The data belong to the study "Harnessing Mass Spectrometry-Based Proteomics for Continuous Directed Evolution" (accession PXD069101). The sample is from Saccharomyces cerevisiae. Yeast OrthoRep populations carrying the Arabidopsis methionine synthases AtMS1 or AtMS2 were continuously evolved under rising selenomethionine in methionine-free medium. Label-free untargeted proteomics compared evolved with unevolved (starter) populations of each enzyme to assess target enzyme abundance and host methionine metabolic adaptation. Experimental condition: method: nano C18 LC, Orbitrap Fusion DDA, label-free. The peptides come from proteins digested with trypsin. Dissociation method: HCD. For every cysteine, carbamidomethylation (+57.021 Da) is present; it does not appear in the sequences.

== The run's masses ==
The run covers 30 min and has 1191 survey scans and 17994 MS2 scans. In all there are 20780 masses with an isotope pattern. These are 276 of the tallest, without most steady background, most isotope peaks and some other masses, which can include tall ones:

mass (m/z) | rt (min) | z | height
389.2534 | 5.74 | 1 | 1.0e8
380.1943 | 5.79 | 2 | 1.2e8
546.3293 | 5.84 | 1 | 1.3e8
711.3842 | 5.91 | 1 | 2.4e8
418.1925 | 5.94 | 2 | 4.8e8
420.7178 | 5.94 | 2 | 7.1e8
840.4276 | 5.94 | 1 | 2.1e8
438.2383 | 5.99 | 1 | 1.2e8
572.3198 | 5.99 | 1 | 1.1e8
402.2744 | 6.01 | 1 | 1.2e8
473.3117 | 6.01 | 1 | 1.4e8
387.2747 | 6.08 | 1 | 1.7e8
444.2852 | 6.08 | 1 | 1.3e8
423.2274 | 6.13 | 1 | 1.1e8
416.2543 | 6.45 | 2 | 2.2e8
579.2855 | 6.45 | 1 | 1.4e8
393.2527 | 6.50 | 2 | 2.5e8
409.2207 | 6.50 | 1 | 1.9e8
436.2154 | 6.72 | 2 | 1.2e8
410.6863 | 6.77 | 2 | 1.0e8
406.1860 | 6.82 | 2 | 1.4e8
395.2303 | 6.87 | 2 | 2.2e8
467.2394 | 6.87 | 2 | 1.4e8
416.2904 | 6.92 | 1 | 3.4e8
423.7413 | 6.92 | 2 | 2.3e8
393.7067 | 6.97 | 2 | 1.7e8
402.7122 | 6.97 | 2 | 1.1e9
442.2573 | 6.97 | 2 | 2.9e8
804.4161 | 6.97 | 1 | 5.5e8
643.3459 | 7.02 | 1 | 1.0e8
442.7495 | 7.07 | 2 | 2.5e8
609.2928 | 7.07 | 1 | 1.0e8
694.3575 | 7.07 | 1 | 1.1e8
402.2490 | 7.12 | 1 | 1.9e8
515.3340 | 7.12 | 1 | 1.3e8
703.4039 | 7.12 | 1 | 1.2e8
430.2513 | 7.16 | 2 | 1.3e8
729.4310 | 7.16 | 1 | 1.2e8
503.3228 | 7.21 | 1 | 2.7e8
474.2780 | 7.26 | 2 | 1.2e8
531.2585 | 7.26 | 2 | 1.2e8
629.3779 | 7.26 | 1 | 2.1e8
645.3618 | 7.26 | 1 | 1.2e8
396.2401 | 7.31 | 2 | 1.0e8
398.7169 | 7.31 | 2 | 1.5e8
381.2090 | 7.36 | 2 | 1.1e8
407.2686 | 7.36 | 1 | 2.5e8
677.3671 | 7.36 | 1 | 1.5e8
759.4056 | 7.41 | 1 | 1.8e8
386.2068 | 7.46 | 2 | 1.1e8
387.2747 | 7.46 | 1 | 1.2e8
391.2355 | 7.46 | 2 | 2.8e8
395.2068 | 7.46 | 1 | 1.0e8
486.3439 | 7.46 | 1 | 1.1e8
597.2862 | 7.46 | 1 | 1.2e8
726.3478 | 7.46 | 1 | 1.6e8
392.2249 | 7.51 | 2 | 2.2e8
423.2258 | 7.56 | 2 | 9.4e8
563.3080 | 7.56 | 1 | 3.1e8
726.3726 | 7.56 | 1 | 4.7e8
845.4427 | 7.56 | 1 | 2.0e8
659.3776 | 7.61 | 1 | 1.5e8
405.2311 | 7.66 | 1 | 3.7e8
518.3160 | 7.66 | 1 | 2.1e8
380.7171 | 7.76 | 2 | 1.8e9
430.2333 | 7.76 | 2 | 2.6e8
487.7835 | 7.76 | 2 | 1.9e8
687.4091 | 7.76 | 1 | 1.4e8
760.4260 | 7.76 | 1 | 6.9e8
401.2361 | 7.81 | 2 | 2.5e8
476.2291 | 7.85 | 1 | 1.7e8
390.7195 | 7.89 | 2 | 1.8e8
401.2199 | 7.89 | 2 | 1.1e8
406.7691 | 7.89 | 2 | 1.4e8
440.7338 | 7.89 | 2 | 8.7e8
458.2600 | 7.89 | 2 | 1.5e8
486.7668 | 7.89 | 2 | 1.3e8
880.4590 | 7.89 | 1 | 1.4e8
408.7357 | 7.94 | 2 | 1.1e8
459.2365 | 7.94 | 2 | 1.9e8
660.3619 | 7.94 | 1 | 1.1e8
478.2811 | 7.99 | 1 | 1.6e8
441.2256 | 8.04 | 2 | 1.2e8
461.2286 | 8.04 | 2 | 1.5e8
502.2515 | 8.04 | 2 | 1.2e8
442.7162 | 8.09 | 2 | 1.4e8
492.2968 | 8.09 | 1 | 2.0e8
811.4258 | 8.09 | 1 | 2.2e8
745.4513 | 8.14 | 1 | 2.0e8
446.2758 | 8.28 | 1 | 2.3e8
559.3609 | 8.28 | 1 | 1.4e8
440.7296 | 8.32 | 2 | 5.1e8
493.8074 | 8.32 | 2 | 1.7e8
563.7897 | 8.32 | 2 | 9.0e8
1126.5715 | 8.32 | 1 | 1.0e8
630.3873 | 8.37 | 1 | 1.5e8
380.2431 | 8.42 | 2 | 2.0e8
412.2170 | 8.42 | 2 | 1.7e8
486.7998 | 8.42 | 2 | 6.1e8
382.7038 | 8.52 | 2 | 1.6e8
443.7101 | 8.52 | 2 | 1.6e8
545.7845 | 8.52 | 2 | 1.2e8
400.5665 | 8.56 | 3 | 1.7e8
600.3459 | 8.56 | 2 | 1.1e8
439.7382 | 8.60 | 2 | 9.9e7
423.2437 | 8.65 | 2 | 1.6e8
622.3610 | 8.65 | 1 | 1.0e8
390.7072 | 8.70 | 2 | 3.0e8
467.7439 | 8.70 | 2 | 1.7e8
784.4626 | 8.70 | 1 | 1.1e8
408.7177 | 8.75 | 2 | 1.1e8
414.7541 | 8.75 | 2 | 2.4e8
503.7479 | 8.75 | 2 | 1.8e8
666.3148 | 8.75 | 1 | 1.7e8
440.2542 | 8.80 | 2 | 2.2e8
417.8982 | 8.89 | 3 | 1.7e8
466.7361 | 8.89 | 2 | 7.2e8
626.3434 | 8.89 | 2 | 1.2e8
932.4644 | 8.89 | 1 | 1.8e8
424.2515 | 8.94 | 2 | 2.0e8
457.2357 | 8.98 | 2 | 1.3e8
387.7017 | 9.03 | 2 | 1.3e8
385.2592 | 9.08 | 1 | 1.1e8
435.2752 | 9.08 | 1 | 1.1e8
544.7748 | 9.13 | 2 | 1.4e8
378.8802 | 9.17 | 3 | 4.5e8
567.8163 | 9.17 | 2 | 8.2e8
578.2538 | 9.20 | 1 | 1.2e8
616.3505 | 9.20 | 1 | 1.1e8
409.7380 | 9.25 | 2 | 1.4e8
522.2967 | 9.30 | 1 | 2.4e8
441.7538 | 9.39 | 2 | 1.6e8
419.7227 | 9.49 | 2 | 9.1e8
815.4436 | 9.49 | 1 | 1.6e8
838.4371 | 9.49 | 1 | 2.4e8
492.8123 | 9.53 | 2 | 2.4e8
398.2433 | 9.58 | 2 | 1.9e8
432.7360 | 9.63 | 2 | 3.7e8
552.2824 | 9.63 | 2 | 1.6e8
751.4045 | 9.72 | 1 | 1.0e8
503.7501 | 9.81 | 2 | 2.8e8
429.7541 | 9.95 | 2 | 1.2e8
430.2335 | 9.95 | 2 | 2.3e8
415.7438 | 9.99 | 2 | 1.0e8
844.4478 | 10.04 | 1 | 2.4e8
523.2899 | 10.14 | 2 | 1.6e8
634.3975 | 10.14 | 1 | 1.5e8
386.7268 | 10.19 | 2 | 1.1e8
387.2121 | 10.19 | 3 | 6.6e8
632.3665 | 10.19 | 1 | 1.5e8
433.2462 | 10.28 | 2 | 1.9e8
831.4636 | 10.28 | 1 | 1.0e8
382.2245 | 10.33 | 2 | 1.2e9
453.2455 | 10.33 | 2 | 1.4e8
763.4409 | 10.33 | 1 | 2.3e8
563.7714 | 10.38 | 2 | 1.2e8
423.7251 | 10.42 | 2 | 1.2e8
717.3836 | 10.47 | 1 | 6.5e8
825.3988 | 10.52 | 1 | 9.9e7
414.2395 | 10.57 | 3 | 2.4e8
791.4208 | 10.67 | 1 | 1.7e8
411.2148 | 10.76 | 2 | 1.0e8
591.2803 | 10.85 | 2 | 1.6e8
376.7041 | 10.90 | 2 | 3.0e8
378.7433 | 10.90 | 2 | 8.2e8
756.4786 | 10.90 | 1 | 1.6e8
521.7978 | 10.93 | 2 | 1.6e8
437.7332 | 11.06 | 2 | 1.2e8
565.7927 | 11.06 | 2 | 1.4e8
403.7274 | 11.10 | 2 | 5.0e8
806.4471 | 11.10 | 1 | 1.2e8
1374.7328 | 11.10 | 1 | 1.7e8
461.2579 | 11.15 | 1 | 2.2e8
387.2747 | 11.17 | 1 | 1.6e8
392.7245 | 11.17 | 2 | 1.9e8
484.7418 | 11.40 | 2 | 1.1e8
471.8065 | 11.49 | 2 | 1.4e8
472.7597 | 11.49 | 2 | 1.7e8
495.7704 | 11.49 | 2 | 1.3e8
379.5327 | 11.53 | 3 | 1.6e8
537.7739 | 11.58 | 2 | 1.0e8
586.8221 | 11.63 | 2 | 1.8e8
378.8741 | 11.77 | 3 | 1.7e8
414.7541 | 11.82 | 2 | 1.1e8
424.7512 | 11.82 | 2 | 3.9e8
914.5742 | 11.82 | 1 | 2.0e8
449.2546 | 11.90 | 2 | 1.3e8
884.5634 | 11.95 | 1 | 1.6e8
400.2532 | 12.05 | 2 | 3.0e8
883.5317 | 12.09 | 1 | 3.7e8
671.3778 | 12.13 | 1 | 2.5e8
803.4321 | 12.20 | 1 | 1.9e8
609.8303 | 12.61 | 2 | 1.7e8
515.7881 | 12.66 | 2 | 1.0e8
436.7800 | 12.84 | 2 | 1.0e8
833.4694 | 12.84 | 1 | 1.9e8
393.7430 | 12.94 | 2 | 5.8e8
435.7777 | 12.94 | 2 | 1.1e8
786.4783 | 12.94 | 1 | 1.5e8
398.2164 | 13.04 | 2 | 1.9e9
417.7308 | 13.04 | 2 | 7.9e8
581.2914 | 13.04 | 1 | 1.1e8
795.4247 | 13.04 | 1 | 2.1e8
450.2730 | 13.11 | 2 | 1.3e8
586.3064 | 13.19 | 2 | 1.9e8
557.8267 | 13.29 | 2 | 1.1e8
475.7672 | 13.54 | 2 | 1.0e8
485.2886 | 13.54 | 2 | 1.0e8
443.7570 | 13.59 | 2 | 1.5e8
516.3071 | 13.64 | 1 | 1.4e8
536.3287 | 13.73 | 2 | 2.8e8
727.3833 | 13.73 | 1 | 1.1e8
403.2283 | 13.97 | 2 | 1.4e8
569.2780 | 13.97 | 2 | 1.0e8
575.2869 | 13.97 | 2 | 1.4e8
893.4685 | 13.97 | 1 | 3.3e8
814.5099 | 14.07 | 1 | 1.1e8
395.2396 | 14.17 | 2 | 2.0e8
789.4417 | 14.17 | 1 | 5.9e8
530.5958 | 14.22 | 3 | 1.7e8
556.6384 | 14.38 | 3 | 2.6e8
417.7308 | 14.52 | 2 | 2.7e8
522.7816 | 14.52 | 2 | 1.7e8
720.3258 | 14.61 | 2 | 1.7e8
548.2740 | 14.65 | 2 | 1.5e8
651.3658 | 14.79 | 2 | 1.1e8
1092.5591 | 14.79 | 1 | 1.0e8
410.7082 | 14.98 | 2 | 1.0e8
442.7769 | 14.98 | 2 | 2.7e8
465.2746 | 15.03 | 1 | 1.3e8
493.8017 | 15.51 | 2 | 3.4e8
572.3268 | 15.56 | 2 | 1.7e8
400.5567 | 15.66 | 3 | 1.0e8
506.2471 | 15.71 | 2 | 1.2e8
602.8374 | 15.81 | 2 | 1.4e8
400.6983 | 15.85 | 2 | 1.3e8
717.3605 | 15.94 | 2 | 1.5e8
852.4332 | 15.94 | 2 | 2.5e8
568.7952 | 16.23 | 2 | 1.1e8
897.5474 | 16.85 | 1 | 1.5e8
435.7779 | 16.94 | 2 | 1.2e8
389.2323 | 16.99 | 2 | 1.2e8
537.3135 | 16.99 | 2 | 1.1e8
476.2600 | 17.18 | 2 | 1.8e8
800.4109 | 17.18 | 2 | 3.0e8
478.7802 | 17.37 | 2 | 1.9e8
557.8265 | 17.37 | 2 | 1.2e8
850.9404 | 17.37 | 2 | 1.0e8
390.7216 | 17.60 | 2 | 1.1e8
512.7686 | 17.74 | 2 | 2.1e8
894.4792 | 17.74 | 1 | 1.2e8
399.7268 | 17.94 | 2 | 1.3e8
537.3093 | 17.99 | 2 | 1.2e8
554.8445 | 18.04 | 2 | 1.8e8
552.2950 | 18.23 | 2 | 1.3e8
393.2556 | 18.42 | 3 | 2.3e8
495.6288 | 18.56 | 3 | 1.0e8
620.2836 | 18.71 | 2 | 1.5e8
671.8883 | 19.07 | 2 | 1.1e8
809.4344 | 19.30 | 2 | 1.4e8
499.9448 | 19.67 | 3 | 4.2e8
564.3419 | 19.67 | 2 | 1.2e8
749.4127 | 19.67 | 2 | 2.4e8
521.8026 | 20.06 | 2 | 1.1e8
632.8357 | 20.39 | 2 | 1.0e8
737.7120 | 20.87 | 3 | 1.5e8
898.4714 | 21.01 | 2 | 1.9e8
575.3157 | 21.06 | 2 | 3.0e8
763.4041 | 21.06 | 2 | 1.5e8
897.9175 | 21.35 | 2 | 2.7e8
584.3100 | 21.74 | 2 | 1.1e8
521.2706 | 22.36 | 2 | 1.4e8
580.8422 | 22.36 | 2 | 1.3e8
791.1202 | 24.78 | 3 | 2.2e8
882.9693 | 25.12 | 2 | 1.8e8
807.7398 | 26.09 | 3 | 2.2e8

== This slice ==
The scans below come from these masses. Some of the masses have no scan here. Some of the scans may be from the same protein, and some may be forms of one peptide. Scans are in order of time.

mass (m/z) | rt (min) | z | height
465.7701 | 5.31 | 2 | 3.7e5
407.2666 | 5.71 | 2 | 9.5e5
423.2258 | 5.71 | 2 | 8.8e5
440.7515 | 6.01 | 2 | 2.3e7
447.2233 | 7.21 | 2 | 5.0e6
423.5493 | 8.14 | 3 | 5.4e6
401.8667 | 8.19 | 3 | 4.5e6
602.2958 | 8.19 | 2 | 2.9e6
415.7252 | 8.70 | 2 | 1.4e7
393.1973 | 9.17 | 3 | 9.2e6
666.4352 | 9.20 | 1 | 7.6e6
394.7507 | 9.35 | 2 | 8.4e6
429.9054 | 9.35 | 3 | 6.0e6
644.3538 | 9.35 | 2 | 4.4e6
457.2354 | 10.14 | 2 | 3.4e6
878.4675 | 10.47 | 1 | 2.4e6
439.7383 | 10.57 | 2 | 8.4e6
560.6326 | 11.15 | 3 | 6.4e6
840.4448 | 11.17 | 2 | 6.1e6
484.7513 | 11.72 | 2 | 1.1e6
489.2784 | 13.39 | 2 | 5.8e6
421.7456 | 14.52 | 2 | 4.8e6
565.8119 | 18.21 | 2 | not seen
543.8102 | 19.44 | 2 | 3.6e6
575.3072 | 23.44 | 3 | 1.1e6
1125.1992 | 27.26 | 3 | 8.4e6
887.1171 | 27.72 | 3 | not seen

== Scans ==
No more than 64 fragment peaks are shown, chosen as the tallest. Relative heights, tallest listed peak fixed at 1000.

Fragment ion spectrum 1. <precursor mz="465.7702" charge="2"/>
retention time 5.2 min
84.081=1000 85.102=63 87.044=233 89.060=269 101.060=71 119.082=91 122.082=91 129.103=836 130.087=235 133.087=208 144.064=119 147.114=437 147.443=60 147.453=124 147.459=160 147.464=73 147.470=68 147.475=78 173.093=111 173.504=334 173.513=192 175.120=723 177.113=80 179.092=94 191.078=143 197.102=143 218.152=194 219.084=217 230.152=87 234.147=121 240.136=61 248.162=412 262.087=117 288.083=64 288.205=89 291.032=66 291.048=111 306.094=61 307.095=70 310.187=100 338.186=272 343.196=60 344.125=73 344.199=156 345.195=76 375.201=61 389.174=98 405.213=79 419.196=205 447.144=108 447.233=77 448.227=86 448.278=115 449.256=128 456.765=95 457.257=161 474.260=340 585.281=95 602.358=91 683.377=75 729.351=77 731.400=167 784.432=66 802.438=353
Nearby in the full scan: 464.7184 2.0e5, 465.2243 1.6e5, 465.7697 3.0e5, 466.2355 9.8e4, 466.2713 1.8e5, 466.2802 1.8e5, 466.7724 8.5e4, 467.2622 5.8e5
Identified fragments:
| m/z | ion |
|---|---|
| 147.114 | y(1) |
| 248.162 | y(2) |
| 474.260 | y(4) |
| 602.358 | y(5) |
| 731.400 | y(6) |
| 802.438 | y(7) |
| 683.377 | b(6) |
| 784.432 | b(7) |
| 129.103 | y(1)-H2O |
| 130.087 | y(1)-NH3 |
| 230.152 | y(2)-H2O |
| 456.765 | precursor-H2O²⁺ |
| 457.257 | precursor-NH3²⁺ |
| 84.081 | immonium K-NH3 |
Rank 1: KAEKPETK (confident, 99%)
Source protein: Ran-specific GTPase-activating protein 1 (YRB1, P41920)

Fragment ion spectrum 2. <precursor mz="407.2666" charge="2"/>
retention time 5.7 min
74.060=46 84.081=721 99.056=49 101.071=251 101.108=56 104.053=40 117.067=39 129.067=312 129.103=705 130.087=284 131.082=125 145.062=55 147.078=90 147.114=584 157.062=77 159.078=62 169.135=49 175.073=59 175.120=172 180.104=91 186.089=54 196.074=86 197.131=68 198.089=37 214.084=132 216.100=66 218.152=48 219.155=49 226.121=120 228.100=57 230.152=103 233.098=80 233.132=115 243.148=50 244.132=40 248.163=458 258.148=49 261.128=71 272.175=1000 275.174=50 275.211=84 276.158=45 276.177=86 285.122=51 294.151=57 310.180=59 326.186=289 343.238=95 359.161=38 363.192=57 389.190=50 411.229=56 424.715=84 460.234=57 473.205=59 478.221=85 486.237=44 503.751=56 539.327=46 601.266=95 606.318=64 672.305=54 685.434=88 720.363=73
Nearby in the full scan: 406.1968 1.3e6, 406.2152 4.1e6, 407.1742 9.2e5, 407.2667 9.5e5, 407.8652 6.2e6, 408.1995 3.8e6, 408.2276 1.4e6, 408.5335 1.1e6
Identified fragments:
| m/z | ion |
|---|---|
| 147.114 | y(1) |
| 275.211 | y(2) |
| 226.121 | b(2) |
| 539.327 | b(5) |
| 129.103 | y(1)-H2O |
| 130.087 | y(1)-NH3 |
| 74.060 | immonium T |
| 84.081 | immonium K-NH3 |
| 101.071 | immonium Q |
| 101.108 | immonium K |
Rank 1: PQTVIKK (tentative, 55%); alternatively none of these (tentative, 45%)

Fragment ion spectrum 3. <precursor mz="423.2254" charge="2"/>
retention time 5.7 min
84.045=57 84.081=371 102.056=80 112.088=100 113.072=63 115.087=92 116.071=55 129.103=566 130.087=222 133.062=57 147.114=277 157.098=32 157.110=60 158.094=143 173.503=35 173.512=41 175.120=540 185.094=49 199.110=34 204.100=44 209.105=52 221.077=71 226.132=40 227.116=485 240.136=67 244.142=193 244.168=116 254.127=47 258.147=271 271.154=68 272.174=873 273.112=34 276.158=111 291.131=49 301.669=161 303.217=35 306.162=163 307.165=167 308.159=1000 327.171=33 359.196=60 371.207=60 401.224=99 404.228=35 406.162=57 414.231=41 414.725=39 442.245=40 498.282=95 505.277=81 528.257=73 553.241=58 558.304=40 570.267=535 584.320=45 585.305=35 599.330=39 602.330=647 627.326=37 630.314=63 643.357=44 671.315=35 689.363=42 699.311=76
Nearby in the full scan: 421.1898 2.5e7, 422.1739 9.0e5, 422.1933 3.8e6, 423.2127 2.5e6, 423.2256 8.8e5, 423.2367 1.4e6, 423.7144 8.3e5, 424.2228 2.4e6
Identified fragments:
| m/z | ion |
|---|---|
| 147.114 | y(1) |
| 244.168 | y(2) |
| 630.314 | y(6) |
| 129.103 | y(1)-H2O |
| 130.087 | y(1)-NH3 |
| 199.110 | b(2)-NH3 |
| 327.171 | b(3)-H2O |
| 84.045 | immonium E-H2O |
| 84.081 | immonium K-NH3 |
| 102.056 | immonium E |
Rank 1: SKEGAEPK (tentative, 60%); alternatively none of these (tentative, 40%)
Source protein: Phenylalanine--tRNA ligase beta subunit (FRS1, P15624), if the peptide is right

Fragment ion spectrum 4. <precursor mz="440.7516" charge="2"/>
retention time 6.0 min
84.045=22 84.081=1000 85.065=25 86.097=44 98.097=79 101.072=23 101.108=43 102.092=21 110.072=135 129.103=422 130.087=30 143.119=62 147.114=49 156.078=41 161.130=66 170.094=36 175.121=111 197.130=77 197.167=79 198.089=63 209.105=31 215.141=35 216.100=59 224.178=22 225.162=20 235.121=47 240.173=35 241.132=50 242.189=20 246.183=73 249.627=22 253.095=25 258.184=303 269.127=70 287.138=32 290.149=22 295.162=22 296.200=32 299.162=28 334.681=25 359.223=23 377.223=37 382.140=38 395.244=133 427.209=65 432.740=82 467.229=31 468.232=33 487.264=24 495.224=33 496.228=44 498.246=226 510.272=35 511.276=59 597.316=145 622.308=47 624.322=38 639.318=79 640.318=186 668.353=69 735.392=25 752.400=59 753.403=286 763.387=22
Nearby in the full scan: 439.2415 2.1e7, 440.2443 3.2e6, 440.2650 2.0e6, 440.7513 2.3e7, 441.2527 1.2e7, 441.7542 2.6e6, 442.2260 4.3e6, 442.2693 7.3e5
Identified fragments: no assignments
Rank 1: no reliable match

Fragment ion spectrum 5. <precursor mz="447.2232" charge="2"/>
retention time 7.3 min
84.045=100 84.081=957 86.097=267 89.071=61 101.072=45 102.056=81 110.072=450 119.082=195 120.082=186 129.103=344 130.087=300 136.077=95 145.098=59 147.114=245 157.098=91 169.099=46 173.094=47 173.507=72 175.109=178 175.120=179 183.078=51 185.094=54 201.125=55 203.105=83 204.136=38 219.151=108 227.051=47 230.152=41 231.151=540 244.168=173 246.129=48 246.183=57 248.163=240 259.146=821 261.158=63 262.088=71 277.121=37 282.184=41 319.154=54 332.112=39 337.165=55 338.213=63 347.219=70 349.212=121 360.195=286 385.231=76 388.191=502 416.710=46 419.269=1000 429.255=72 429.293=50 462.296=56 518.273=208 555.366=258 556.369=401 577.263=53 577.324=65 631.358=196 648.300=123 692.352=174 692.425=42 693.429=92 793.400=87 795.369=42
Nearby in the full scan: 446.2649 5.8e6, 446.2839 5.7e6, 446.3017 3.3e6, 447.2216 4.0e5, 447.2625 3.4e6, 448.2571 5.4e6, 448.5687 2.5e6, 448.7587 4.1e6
Identified fragments:
| m/z | ion |
|---|---|
| 175.120 | y(1) |
| 518.273 | y(4) |
| 631.358 | y(5) |
| 262.088 | b(2) |
| 84.045 | immonium Q-NH3 |
| 86.097 | immonium L/I |
| 101.072 | immonium Q |
Rank 1: TCLTNQR selected as M+1 (doubtful, 25%); alternatively none of these (leaning, 75%)
Source protein: Carbonic anhydrase (NCE103, P53615), if the peptide is right

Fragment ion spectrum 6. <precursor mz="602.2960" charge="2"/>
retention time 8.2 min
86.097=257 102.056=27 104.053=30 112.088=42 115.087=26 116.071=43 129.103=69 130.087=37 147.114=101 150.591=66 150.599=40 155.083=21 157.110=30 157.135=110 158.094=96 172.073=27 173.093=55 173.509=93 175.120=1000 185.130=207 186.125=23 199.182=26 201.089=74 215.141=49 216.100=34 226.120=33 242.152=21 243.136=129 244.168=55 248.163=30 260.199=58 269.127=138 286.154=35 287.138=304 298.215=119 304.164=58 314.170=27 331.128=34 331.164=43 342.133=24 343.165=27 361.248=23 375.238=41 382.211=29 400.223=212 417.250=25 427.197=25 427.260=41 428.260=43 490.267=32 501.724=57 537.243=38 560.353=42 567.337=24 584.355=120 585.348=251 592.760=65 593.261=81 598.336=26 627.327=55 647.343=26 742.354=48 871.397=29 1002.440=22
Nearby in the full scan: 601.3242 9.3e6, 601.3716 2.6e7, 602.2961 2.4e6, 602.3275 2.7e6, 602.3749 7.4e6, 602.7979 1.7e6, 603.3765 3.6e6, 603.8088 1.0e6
Identified fragments:
| m/z | ion |
|---|---|
| 147.114 | y(1) |
| 260.199 | y(2) |
| 598.336 | y(5) |
| 216.100 | b(2) |
| 331.128 | b(3) |
| 129.103 | y(1)-H2O |
| 130.087 | y(1)-NH3 |
| 86.097 | immonium L/I |
Rank 1: TNDFQSNHLK (fairly confident, 90%)
Source protein: Ornithine carbamoyltransferase (ARG3, P05150)

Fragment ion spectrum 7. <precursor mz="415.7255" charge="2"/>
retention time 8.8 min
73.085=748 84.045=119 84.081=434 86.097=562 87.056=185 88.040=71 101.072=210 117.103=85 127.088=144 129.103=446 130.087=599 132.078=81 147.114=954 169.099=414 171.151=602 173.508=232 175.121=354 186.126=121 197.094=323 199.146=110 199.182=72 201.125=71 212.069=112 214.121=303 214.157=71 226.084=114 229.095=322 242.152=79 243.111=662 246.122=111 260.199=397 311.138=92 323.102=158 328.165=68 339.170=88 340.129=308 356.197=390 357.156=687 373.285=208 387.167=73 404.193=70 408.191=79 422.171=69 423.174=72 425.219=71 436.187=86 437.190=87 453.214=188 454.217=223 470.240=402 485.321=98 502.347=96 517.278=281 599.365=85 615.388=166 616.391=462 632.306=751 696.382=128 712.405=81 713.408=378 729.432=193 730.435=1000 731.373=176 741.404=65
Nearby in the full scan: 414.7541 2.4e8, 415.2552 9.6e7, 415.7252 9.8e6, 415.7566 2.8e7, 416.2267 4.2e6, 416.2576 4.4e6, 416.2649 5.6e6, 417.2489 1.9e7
Identified fragments:
| m/z | ion |
|---|---|
| 175.121 | y(1) |
| 404.193 | y(3) |
| 517.278 | y(4) |
| 632.306 | y(5) |
| 731.373 | y(6) |
| 199.146 | b(2) |
| 387.167 | y(3)-NH3 |
| 171.151 | a(2) |
| 86.097 | immonium L/I |
| 87.056 | immonium N |
| 88.040 | immonium D |
Rank 1: VVDINDR (confident, 99%)
Source protein: C-1-tetrahydrofolate synthase, cytoplasmic (ADE3, P07245) (or a close relative)
Apparently also in the isolation window: VNNQLIK (2+), giving y(1) 147.114, b(2) 214.121, y(2) 260.199, b(3) 328.165, y(3) 373.285, y(5) 615.388, y(6) 729.432

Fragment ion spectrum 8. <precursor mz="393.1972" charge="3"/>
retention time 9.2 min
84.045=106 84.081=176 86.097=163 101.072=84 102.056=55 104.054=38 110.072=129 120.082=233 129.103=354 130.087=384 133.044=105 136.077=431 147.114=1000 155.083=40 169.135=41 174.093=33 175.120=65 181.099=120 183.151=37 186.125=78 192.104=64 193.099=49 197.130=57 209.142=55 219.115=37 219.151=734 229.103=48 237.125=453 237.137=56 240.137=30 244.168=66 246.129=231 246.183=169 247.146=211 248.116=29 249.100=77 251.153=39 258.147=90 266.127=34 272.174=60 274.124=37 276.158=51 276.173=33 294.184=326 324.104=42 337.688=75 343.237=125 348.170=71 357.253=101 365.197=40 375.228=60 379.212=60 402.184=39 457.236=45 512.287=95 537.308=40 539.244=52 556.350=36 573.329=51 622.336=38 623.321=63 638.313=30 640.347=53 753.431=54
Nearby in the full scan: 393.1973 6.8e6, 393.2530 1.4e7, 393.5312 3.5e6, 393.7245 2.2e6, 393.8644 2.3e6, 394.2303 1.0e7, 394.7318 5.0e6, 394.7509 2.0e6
Identified fragments:
| m/z | ion |
|---|---|
| 147.114 | y(1) |
| 276.158 | y(2) |
| 375.228 | y(3) |
| 512.287 | y(4) |
| 640.347 | y(5) |
| 753.431 | y(6) |
| 457.236 | y(7)²⁺ |
| 402.184 | b(6)²⁺ |
| 129.103 | y(1)-H2O |
| 130.087 | y(1)-NH3 |
| 258.147 | y(2)-H2O |
| 622.336 | y(5)-H2O |
| 623.321 | y(5)-NH3 |
| 237.125 | a(2) |
| 365.197 | int(QHV) |
| 379.212 | int(LQH) |
| 539.244 | int(CLQH) |
| 84.045 | immonium E-H2O |
| 84.081 | immonium K-NH3 |
| 86.097 | immonium L/I |
| 101.072 | immonium Q |
| 102.056 | immonium E |
| 110.072 | immonium H |
| 133.044 | immonium C(cam) |
| 136.077 | immonium Y |
Rank 1: TYCLQHVEK (confident, 99%)
Source protein: Phosphomannomutase (SEC53, P07283)

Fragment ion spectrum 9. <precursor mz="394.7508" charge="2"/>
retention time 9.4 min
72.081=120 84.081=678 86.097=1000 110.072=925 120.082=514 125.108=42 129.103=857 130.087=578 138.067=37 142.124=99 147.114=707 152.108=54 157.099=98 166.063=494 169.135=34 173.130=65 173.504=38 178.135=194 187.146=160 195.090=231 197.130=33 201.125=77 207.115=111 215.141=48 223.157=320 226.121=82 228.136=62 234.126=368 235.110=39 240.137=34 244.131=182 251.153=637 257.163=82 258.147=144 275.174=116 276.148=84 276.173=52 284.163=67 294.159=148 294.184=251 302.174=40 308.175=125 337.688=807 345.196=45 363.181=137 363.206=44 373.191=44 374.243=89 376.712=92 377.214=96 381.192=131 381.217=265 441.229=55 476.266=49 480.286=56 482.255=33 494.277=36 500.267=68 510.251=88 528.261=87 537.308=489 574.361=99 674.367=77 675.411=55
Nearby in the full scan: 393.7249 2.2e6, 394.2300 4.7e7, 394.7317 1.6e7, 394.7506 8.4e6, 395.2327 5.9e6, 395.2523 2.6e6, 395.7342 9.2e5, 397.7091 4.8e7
Identified fragments:
| m/z | ion |
|---|---|
| 147.114 | y(1) |
| 275.174 | y(2) |
| 374.243 | y(3) |
| 574.361 | y(5) |
| 675.411 | y(6) |
| 215.141 | b(2) |
| 302.174 | b(3) |
| 129.103 | y(1)-H2O |
| 130.087 | y(1)-NH3 |
| 257.163 | y(2)-H2O |
| 258.147 | y(2)-NH3 |
| 197.130 | b(2)-H2O |
| 284.163 | b(3)-H2O |
| 187.146 | a(2) |
| 72.081 | immonium V |
| 84.081 | immonium K-NH3 |
| 86.097 | immonium L/I |
Rank 1: LTSIVQK (leaning, 65%); alternatively LTSLVQK (doubtful, 35%)
Source protein: Cys-Gly metallodipeptidase DUG1 (DUG1, P43616) (or a close relative)

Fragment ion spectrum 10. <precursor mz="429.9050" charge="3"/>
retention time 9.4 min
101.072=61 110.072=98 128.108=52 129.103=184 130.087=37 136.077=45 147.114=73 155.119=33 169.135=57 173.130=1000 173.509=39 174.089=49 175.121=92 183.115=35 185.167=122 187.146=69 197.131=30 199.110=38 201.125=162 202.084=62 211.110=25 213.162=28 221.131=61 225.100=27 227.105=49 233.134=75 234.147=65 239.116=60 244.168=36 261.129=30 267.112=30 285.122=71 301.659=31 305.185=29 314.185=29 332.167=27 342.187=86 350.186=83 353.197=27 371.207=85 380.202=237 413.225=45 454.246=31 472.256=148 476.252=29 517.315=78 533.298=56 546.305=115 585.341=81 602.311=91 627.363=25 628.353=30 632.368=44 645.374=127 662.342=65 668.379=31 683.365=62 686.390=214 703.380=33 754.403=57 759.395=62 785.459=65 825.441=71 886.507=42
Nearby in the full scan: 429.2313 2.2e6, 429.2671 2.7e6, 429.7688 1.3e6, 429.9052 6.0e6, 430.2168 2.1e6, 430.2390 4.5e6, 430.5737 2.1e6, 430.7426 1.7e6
Identified fragments:
| m/z | ion |
|---|---|
| 147.114 | y(1) |
| 234.147 | y(2) |
| 371.207 | y(3) |
| 472.256 | y(4) |
| 585.341 | y(5) |
| 686.390 | y(6) |
| 785.459 | y(7) |
| 886.507 | y(8) |
| 201.125 | b(2) |
| 129.103 | y(1)-H2O |
| 130.087 | y(1)-NH3 |
| 353.197 | y(3)-H2O |
| 454.246 | y(4)-H2O |
| 668.379 | y(6)-H2O |
| 183.115 | b(2)-H2O |
| 173.130 | a(2) |
| 174.089 | int(NS-CO) |
| 202.084 | int(NS) |
| 225.100 | int(HS) |
| 239.116 | int(TH) |
| 110.072 | immonium H |
Rank 1: SLNSTVTITHSK (confident, 99%)
Source protein: C-1-tetrahydrofolate synthase, cytoplasmic (ADE3, P07245)

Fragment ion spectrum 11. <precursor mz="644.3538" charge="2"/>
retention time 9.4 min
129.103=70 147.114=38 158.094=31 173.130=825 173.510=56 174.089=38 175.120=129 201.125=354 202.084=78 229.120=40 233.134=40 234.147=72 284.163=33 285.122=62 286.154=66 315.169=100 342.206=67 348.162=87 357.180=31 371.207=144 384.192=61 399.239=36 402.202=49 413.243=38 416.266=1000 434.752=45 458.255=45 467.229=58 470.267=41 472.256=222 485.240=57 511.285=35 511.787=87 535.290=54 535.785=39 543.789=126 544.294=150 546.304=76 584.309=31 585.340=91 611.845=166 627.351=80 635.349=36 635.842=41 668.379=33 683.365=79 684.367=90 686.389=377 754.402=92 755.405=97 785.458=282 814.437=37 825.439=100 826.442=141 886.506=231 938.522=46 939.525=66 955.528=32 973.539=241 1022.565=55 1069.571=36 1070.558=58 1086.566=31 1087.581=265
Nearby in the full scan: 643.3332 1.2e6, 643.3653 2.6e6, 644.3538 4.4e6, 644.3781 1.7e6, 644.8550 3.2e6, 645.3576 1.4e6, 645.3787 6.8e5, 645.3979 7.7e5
Same neutral mass as scan 10, in a different charge state and at about the same time. Recurring here: that scan's y(1), y(2), y(3), y(4), y(5), y(6), y(7) and y(8).
Identified fragments:
| m/z | ion |
|---|---|
| 147.114 | y(1) |
| 234.147 | y(2) |
| 371.207 | y(3) |
| 472.256 | y(4) |
| 585.340 | y(5) |
| 686.389 | y(6) |
| 785.458 | y(7) |
| 886.506 | y(8) |
| 973.539 | y(9) |
| 1087.581 | y(10) |
| 544.294 | y(10)²⁺ |
| 201.125 | b(2) |
| 315.169 | b(3) |
| 402.202 | b(4) |
| 129.103 | y(1)-H2O |
| 668.379 | y(6)-H2O |
| 434.752 | y(8)-H2O²⁺ |
| 955.528 | y(9)-H2O |
| 1069.571 | y(10)-H2O |
| 1070.558 | y(10)-NH3 |
| 535.290 | y(10)-H2O²⁺ |
| 535.785 | y(10)-NH3²⁺ |
| 384.192 | b(4)-H2O |
| 485.240 | b(5)-H2O |
| 584.309 | b(6)-H2O |
| 173.130 | a(2) |
| 635.349 | precursor-H2O²⁺ |
| 635.842 | precursor-NH3²⁺ |
| 174.089 | int(NS-CO) |
| 202.084 | int(NS) |
Rank 1: SLNSTVTITHSK (confident, 99%)
Source protein: C-1-tetrahydrofolate synthase, cytoplasmic (ADE3, P07245)

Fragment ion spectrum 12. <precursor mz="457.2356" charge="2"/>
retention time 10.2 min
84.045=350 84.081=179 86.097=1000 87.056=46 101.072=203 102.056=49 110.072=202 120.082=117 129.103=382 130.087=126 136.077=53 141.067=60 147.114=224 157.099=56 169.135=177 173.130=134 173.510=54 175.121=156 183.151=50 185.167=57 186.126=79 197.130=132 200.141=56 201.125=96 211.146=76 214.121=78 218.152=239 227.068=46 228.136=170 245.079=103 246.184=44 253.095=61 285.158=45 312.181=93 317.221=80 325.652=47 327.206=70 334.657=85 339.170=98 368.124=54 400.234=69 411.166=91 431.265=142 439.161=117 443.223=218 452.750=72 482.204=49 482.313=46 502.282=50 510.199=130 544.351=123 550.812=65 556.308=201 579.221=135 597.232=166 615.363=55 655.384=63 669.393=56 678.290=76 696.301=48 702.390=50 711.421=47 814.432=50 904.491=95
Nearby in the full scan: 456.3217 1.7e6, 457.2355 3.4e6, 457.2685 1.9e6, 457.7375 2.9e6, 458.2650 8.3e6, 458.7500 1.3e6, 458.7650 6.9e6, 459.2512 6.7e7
Identified fragments:
| m/z | ion |
|---|---|
| 175.121 | y(1) |
| 312.181 | y(2) |
| 443.223 | y(3) |
| 556.308 | y(4) |
| 669.393 | y(5) |
| 245.079 | b(2) |
| 227.068 | b(2)-H2O |
| 102.056 | a(1) |
| 84.045 | immonium E-H2O |
| 86.097 | immonium L/I |
| 110.072 | immonium H |
Rank 1: EDILMHR (confident, 99%)
Source protein: Cys-Gly metallodipeptidase DUG1 (DUG1, P43616)

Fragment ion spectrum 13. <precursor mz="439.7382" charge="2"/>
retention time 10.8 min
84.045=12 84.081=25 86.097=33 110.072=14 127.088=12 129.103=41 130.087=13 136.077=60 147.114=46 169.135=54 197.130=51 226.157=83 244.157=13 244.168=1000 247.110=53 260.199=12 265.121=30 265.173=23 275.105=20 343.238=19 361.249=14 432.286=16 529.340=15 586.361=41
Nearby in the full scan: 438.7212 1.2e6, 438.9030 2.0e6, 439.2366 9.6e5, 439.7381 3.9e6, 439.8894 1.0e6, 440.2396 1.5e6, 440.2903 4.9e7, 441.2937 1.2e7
Identified fragments:
| m/z | ion |
|---|---|
| 147.114 | y(1) |
| 260.199 | y(2) |
| 361.249 | y(3) |
| 432.286 | y(4) |
| 529.340 | y(5) |
| 265.173 | y(5)²⁺ |
| 586.361 | y(6) |
| 129.103 | y(1)-H2O |
| 130.087 | y(1)-NH3 |
| 343.238 | y(3)-H2O |
| 275.105 | b(2)-H2O |
| 265.121 | a(2) |
| 84.045 | immonium E-H2O |
| 84.081 | immonium K-NH3 |
| 86.097 | immonium L/I |
| 136.077 | immonium Y |
Rank 1: EYGPATLK (confident, 99%)
Source protein: GMP synthase [glutamine-hydrolyzing] (GUA1, P38625)

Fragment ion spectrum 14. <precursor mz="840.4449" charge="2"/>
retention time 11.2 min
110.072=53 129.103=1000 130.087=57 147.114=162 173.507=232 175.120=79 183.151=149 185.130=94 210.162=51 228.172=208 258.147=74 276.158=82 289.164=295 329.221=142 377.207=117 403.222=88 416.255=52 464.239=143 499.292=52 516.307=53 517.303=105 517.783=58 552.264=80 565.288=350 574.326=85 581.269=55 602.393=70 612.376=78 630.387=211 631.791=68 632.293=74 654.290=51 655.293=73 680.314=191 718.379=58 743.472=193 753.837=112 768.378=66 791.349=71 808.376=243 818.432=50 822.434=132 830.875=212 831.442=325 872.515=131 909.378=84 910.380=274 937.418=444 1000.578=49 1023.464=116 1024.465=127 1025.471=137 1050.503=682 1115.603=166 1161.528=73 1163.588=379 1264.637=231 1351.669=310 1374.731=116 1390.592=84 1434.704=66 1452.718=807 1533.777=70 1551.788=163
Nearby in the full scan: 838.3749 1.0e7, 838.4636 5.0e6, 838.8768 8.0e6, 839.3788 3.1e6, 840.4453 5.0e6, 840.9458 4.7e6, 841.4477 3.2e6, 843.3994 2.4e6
Identified fragments:
| m/z | ion |
|---|---|
| 147.114 | y(1) |
| 276.158 | y(2) |
| 377.207 | y(3) |
| 464.239 | y(4) |
| 565.288 | y(5) |
| 680.314 | y(6) |
| 808.376 | y(7) |
| 937.418 | y(8) |
| 1050.503 | y(9) |
| 1163.588 | y(10) |
| 1264.637 | y(11) |
| 1351.669 | y(12) |
| 1452.718 | y(13) |
| 1551.788 | y(14) |
| 228.172 | b(2) |
| 329.221 | b(3) |
| 416.255 | b(4) |
| 517.303 | b(5) |
| 630.387 | b(6) |
| 743.472 | b(7) |
| 872.515 | b(8) |
| 1000.578 | b(9) |
| 1115.603 | b(10) |
| 1533.777 | b(14) |
| 129.103 | y(1)-H2O |
| 130.087 | y(1)-NH3 |
| 258.147 | y(2)-H2O |
| 791.349 | y(7)-NH3 |
| 1434.704 | y(13)-H2O |
| 210.162 | b(2)-H2O |
| 499.292 | b(5)-H2O |
| 612.376 | b(6)-H2O |
| 602.393 | a(6) |
| 831.442 | precursor-H2O²⁺ |
| 403.222 | int(TSTL) |
Rank 1: KVTSTLLEQDTSTEK (confident, 99%)
Source protein: Proteasome subunit alpha type-3 (PRE9, P23638)

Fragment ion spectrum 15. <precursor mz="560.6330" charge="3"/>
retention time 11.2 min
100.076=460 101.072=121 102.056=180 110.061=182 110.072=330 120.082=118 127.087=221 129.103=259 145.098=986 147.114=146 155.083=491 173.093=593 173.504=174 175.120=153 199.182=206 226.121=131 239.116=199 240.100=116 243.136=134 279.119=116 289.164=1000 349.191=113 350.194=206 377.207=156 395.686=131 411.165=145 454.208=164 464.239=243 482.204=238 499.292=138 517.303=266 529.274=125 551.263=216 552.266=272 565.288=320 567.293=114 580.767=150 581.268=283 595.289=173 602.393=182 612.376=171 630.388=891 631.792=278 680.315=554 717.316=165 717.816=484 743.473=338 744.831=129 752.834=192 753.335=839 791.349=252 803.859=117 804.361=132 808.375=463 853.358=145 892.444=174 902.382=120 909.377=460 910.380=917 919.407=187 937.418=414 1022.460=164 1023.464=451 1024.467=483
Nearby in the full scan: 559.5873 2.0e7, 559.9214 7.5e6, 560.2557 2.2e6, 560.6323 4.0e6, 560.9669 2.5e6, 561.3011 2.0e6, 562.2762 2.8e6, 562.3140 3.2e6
Same neutral mass as scan 14, in a different charge state and at about the same time. Recurring here: scan 14's b(7), y(1), y(3), y(4), y(5), y(6), y(7) and y(8).
Identified fragments:
| m/z | ion |
|---|---|
| 147.114 | y(1) |
| 377.207 | y(3) |
| 464.239 | y(4) |
| 565.288 | y(5) |
| 680.315 | y(6) |
| 808.375 | y(7) |
| 937.418 | y(8) |
| 517.303 | b(5) |
| 630.388 | b(6) |
| 743.473 | b(7) |
| 129.103 | y(1)-H2O |
| 791.349 | y(7)-NH3 |
| 395.686 | y(7)-H2O²⁺ |
| 919.407 | y(8)-H2O |
| 499.292 | b(5)-H2O |
| 612.376 | b(6)-H2O |
| 602.393 | a(6) |
| 101.072 | immonium Q |
| 102.056 | immonium E |
Rank 1: KVTSTLLEQDTSTEK (confident, 99%)
Source protein: Proteasome subunit alpha type-3 (PRE9, P23638)

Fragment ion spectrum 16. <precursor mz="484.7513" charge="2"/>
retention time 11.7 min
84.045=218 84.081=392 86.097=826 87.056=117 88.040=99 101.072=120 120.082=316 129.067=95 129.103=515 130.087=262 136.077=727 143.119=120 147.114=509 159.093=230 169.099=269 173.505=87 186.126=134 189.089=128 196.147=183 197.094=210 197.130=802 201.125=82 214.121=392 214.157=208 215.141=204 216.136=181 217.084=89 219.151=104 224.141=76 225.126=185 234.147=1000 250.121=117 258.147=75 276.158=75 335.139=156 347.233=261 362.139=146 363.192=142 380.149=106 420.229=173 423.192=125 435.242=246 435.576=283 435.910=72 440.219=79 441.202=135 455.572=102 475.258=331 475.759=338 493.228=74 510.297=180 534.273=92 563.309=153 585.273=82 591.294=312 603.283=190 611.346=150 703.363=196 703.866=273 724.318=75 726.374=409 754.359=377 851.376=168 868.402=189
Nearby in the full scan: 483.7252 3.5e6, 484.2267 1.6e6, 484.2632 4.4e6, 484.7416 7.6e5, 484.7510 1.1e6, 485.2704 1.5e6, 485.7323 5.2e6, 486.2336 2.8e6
Identified fragments:
| m/z | ion |
|---|---|
| 147.114 | y(1) |
| 276.158 | y(2) |
| 363.192 | y(3) |
| 563.309 | y(5) |
| 726.374 | y(6) |
| 420.229 | y(7)²⁺ |
| 129.103 | y(1)-H2O |
| 130.087 | y(1)-NH3 |
| 258.147 | y(2)-H2O |
| 225.126 | b(2)-H2O |
| 215.141 | a(2) |
| 84.045 | immonium E-H2O |
| 84.081 | immonium K-NH3 |
| 86.097 | immonium L/I |
| 136.077 | immonium Y |
Rank 1: EIYSISEK (fairly confident, 90%)
Source protein: Elongator complex protein 1 (IKI3, Q06706)

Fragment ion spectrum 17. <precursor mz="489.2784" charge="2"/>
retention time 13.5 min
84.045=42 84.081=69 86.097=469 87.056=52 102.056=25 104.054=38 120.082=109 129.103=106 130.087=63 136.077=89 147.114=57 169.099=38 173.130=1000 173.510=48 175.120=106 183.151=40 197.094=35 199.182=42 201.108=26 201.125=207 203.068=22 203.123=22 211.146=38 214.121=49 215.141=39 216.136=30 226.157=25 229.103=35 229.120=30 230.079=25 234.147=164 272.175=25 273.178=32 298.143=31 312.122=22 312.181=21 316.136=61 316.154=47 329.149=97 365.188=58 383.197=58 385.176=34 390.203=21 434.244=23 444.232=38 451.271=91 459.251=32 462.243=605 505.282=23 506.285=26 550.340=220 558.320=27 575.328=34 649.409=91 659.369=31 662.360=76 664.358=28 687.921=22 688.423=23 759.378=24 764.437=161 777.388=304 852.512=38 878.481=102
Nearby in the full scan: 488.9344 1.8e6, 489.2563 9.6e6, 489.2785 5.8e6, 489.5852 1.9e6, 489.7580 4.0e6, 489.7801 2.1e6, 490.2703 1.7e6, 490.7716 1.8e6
Identified fragments:
| m/z | ion |
|---|---|
| 175.120 | y(1) |
| 451.271 | y(3) |
| 550.340 | y(4) |
| 649.409 | y(5) |
| 764.437 | y(6) |
| 878.481 | y(7) |
| 214.121 | b(2) |
| 329.149 | b(3) |
| 434.244 | y(3)-NH3 |
| 197.094 | b(2)-NH3 |
| 312.122 | b(3)-NH3 |
| 86.097 | immonium L/I |
| 87.056 | immonium N |
| 136.077 | immonium Y |
Rank 1: VNDVVYIR (confident, 99%)
Source protein: Protein SCP160 (SCP160, P06105)

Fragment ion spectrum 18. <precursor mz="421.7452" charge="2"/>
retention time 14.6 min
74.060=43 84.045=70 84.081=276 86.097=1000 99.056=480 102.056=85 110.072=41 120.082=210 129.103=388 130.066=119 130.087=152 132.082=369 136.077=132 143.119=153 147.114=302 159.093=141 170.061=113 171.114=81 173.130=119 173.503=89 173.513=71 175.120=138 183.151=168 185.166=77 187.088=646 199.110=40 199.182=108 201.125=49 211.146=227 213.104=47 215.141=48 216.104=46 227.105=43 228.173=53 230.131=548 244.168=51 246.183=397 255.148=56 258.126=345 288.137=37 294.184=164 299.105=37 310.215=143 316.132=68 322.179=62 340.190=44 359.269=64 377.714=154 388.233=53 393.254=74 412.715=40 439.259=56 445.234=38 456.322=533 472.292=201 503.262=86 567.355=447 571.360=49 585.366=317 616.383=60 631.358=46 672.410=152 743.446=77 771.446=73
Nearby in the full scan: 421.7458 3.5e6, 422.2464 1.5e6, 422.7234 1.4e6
Identified fragments:
| m/z | ion |
|---|---|
| 147.114 | y(1) |
| 246.183 | y(2) |
| 359.269 | y(3) |
| 456.322 | y(4) |
| 585.366 | y(5) |
| 771.446 | y(6) |
| 258.126 | b(2) |
| 129.103 | y(1)-H2O |
| 130.087 | y(1)-NH3 |
| 228.173 | y(2)-H2O |
| 567.355 | y(5)-H2O |
| 377.714 | y(6)-NH3²⁺ |
| 230.131 | a(2) |
| 183.151 | int(PI-CO) |
| 199.110 | int(EP-CO) |
| 211.146 | int(PI) |
| 227.105 | int(EP) |
| 288.137 | int(WE-CO) |
| 310.215 | int(PIV) |
| 316.132 | int(WE) |
| 322.179 | int(EPI-H2O) |
| 340.190 | int(EPI) |
| 439.259 | int(EPIV) |
| 84.045 | immonium E-H2O |
| 84.081 | immonium K-NH3 |
| 86.097 | immonium L/I |
| 102.056 | immonium E |
| 159.093 | immonium W |
Rank 1: AWEPIVK (confident, 99%)
Source protein: Cell division control protein 10 (CDC10, P25342)

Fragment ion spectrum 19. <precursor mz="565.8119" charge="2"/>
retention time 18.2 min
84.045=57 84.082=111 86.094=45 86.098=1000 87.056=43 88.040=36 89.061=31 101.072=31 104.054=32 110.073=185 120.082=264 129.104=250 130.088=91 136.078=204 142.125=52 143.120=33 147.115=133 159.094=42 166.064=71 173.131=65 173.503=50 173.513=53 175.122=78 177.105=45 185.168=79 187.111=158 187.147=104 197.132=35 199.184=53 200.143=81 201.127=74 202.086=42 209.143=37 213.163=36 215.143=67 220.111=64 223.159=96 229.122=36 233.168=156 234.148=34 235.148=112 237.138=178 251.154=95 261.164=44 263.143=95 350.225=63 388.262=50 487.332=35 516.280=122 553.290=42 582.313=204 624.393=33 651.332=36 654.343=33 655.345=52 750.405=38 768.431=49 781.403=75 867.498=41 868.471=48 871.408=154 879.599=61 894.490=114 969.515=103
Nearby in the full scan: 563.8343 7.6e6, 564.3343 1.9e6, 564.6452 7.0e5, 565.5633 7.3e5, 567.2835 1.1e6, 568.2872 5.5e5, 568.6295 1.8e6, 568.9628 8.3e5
Identified fragments:
| m/z | ion |
|---|---|
| 147.115 | y(1) |
| 553.290 | y(5) |
| 781.403 | y(7) |
| 894.490 | y(8) |
| 516.280 | y(9)²⁺ |
| 237.138 | b(2) |
| 350.225 | b(3) |
| 129.104 | y(1)-H2O |
| 130.088 | y(1)-NH3 |
| 200.143 | y(2)-H2O |
| 201.127 | y(2)-NH3 |
| 209.143 | a(2) |
| 84.082 | immonium K-NH3 |
| 86.098 | immonium L/I |
| 88.040 | immonium D |
| 104.054 | immonium M |
| 110.073 | immonium H |
| 120.082 | immonium F |
Rank 1: VHLIDFGMAK (leaning, 70%); alternatively none of these (doubtful, 30%)
Source protein: Casein kinase I homolog 2 (YCK2, P23292), if the peptide is right
Apparently also in the isolation window: LTGNQHLVISNITDEHVAGIK (4+), giving b(2) 215.143, y(4) 388.262, y(5) 487.332, y(6) 624.393, b(6) 651.332, y(8) 868.471, y(9) 969.515

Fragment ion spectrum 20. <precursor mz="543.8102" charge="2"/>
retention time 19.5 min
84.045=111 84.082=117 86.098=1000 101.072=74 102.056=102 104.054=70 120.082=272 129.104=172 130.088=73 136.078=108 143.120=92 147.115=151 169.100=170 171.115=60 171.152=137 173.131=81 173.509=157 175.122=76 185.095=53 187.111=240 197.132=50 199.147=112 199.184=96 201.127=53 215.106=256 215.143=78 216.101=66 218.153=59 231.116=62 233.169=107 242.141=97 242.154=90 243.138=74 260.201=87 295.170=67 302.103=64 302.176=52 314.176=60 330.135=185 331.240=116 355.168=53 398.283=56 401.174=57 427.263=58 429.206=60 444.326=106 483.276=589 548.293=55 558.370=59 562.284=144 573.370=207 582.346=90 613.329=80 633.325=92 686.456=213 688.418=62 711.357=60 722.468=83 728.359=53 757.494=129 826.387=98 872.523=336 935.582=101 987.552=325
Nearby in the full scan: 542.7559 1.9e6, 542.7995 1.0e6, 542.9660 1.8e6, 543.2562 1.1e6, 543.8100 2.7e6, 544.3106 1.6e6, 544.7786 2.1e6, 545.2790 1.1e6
Identified fragments:
| m/z | ion |
|---|---|
| 147.115 | y(1) |
| 260.201 | y(2) |
| 331.240 | y(3) |
| 444.326 | y(4) |
| 573.370 | y(5) |
| 686.456 | y(6) |
| 757.494 | y(7) |
| 872.523 | y(8) |
| 987.552 | y(9) |
| 215.106 | b(2) |
| 330.135 | b(3) |
| 401.174 | b(4) |
| 129.104 | y(1)-H2O |
| 130.088 | y(1)-NH3 |
| 187.111 | a(2) |
| 215.143 | int(IE-CO) |
| 243.138 | int(IE) |
| 302.103 | int(DDA) |
| 314.176 | int(AIE) |
| 427.263 | int(AIEL) |
| 429.206 | int(DAIE) |
| 84.045 | immonium E-H2O |
| 84.082 | immonium K-NH3 |
| 86.098 | immonium L/I |
| 102.056 | immonium E |
Rank 1: VDDAIELALK (confident, 99%)
Source protein: Proteasome subunit alpha type-3 (PRE9, P23638)

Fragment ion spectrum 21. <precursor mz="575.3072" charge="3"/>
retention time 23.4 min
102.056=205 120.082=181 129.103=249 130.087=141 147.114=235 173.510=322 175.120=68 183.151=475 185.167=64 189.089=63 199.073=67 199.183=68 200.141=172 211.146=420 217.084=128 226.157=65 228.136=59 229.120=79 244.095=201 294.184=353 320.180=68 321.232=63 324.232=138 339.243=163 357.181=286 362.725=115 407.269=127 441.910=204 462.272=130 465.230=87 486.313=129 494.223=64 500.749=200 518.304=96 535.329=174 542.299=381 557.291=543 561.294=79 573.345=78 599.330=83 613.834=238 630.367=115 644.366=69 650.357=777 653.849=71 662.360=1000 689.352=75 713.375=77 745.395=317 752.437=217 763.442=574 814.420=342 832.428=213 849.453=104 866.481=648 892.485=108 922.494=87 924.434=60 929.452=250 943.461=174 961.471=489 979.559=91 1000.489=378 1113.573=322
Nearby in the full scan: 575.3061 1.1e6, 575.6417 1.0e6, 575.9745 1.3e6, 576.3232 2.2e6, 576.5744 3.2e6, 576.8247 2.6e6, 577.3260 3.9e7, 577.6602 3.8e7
Identified fragments:
| m/z | ion |
|---|---|
| 147.114 | y(1) |
| 294.184 | y(2) |
| 407.269 | y(3) |
| 535.329 | y(4) |
| 650.357 | y(5) |
| 763.442 | y(6) |
| 892.485 | y(7) |
| 226.157 | b(2) |
| 339.243 | b(3) |
| 486.313 | b(4) |
| 573.345 | b(5) |
| 630.367 | b(6) |
| 745.395 | b(7) |
| 832.428 | b(8) |
| 961.471 | b(9) |
| 129.103 | y(1)-H2O |
| 130.087 | y(1)-NH3 |
| 518.304 | y(4)-NH3 |
| 321.232 | b(3)-H2O |
| 814.420 | b(8)-H2O |
| 943.461 | b(9)-H2O |
| 357.181 | int(IDQ) |
| 102.056 | immonium E |
| 120.082 | immonium F |
Rank 1: KPIFSGDSEIDQIFK (confident, 99%)
Source protein: Cyclin-dependent kinase 1 (CDC28, P00546)

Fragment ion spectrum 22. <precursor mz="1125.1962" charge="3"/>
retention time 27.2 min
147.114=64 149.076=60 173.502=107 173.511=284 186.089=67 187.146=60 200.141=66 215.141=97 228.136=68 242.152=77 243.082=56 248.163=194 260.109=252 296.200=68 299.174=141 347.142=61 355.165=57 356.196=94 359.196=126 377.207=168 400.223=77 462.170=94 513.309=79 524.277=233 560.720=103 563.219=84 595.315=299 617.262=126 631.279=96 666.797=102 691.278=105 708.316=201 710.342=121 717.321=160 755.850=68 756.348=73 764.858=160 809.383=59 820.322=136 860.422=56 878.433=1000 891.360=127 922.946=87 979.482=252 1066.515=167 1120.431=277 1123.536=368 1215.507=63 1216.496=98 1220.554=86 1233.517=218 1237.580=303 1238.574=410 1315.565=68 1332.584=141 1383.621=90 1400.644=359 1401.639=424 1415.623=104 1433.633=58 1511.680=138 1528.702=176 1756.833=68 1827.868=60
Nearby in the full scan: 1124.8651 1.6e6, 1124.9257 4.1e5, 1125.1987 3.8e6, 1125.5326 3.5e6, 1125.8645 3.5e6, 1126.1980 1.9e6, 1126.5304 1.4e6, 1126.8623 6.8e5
Identified fragments: no assignments
Rank 1: no reliable match

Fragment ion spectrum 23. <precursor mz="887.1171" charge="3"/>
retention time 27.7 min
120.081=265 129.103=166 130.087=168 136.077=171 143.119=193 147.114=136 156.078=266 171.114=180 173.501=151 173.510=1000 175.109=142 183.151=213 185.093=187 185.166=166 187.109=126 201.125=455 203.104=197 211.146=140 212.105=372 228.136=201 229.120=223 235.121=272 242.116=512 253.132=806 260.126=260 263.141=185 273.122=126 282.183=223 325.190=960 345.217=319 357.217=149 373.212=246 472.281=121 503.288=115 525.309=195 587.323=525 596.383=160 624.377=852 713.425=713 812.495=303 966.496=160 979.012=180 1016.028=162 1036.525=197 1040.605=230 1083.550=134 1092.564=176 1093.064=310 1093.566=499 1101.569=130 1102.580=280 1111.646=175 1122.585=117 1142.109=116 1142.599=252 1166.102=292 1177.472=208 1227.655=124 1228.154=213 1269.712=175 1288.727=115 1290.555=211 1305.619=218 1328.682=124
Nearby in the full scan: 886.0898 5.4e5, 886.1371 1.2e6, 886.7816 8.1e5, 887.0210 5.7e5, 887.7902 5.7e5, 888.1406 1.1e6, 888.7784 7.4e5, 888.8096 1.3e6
Identified fragments: no assignments
Rank 1: unassigned

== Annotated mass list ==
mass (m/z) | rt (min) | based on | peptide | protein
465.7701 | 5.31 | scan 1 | KAEKPETK | YRB1
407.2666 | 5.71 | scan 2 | PQTVIKK (uncertain) | -
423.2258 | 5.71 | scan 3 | SKEGAEPK (uncertain) | FRS1, if the peptide is right
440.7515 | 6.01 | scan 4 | no label | -
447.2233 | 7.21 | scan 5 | TCLTNQR selected as M+1 (only a guess) | NCE103, if the peptide is right
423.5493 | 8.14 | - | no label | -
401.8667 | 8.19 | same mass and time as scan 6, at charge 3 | TNDFQSNHLK | ARG3
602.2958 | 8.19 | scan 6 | TNDFQSNHLK | ARG3
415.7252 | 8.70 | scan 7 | VVDINDR | ADE3 (or a close relative)
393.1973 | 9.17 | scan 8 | TYCLQHVEK | SEC53
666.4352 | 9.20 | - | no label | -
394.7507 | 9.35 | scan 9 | LTSIVQK (I or L uncertain) | DUG1 (or a close relative)
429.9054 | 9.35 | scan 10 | SLNSTVTITHSK | ADE3
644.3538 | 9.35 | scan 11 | SLNSTVTITHSK | ADE3
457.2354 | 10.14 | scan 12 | EDILMHR | DUG1
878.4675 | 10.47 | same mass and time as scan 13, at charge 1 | EYGPATLK | GUA1
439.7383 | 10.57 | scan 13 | EYGPATLK | GUA1
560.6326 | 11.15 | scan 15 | KVTSTLLEQDTSTEK | PRE9
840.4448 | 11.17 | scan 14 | KVTSTLLEQDTSTEK | PRE9
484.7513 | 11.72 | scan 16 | EIYSISEK | IKI3
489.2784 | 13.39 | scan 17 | VNDVVYIR | SCP160
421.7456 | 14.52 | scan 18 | AWEPIVK | CDC10
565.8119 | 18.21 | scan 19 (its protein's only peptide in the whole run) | VHLIDFGMAK (uncertain) | YCK2, if the peptide is right (rests on one peptide)
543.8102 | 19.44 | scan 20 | VDDAIELALK | PRE9
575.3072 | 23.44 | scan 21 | KPIFSGDSEIDQIFK | CDC28
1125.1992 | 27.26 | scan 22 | no label | -
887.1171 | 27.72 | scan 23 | no label | -

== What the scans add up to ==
- Scans 7, 10 and 11: 2 peptides of C-1-tetrahydrofolate synthase, cytoplasmic (ADE3, P07245). These scans cover residues 184-195 and 538-544 of its 946 residues. 1 of the peptides could also come from a close relative.
- Scans 9 and 12: 2 peptides of Cys-Gly metallodipeptidase DUG1 (DUG1, P43616). These scans cover residues 307-313 and 358-364 of its 481 residues. 1 of the peptides could also come from a close relative.
- Scans 14, 15 and 20: 2 peptides of Proteasome subunit alpha type-3 (PRE9, P23638). These scans cover residues 51-65 and 186-195 of its 258 residues.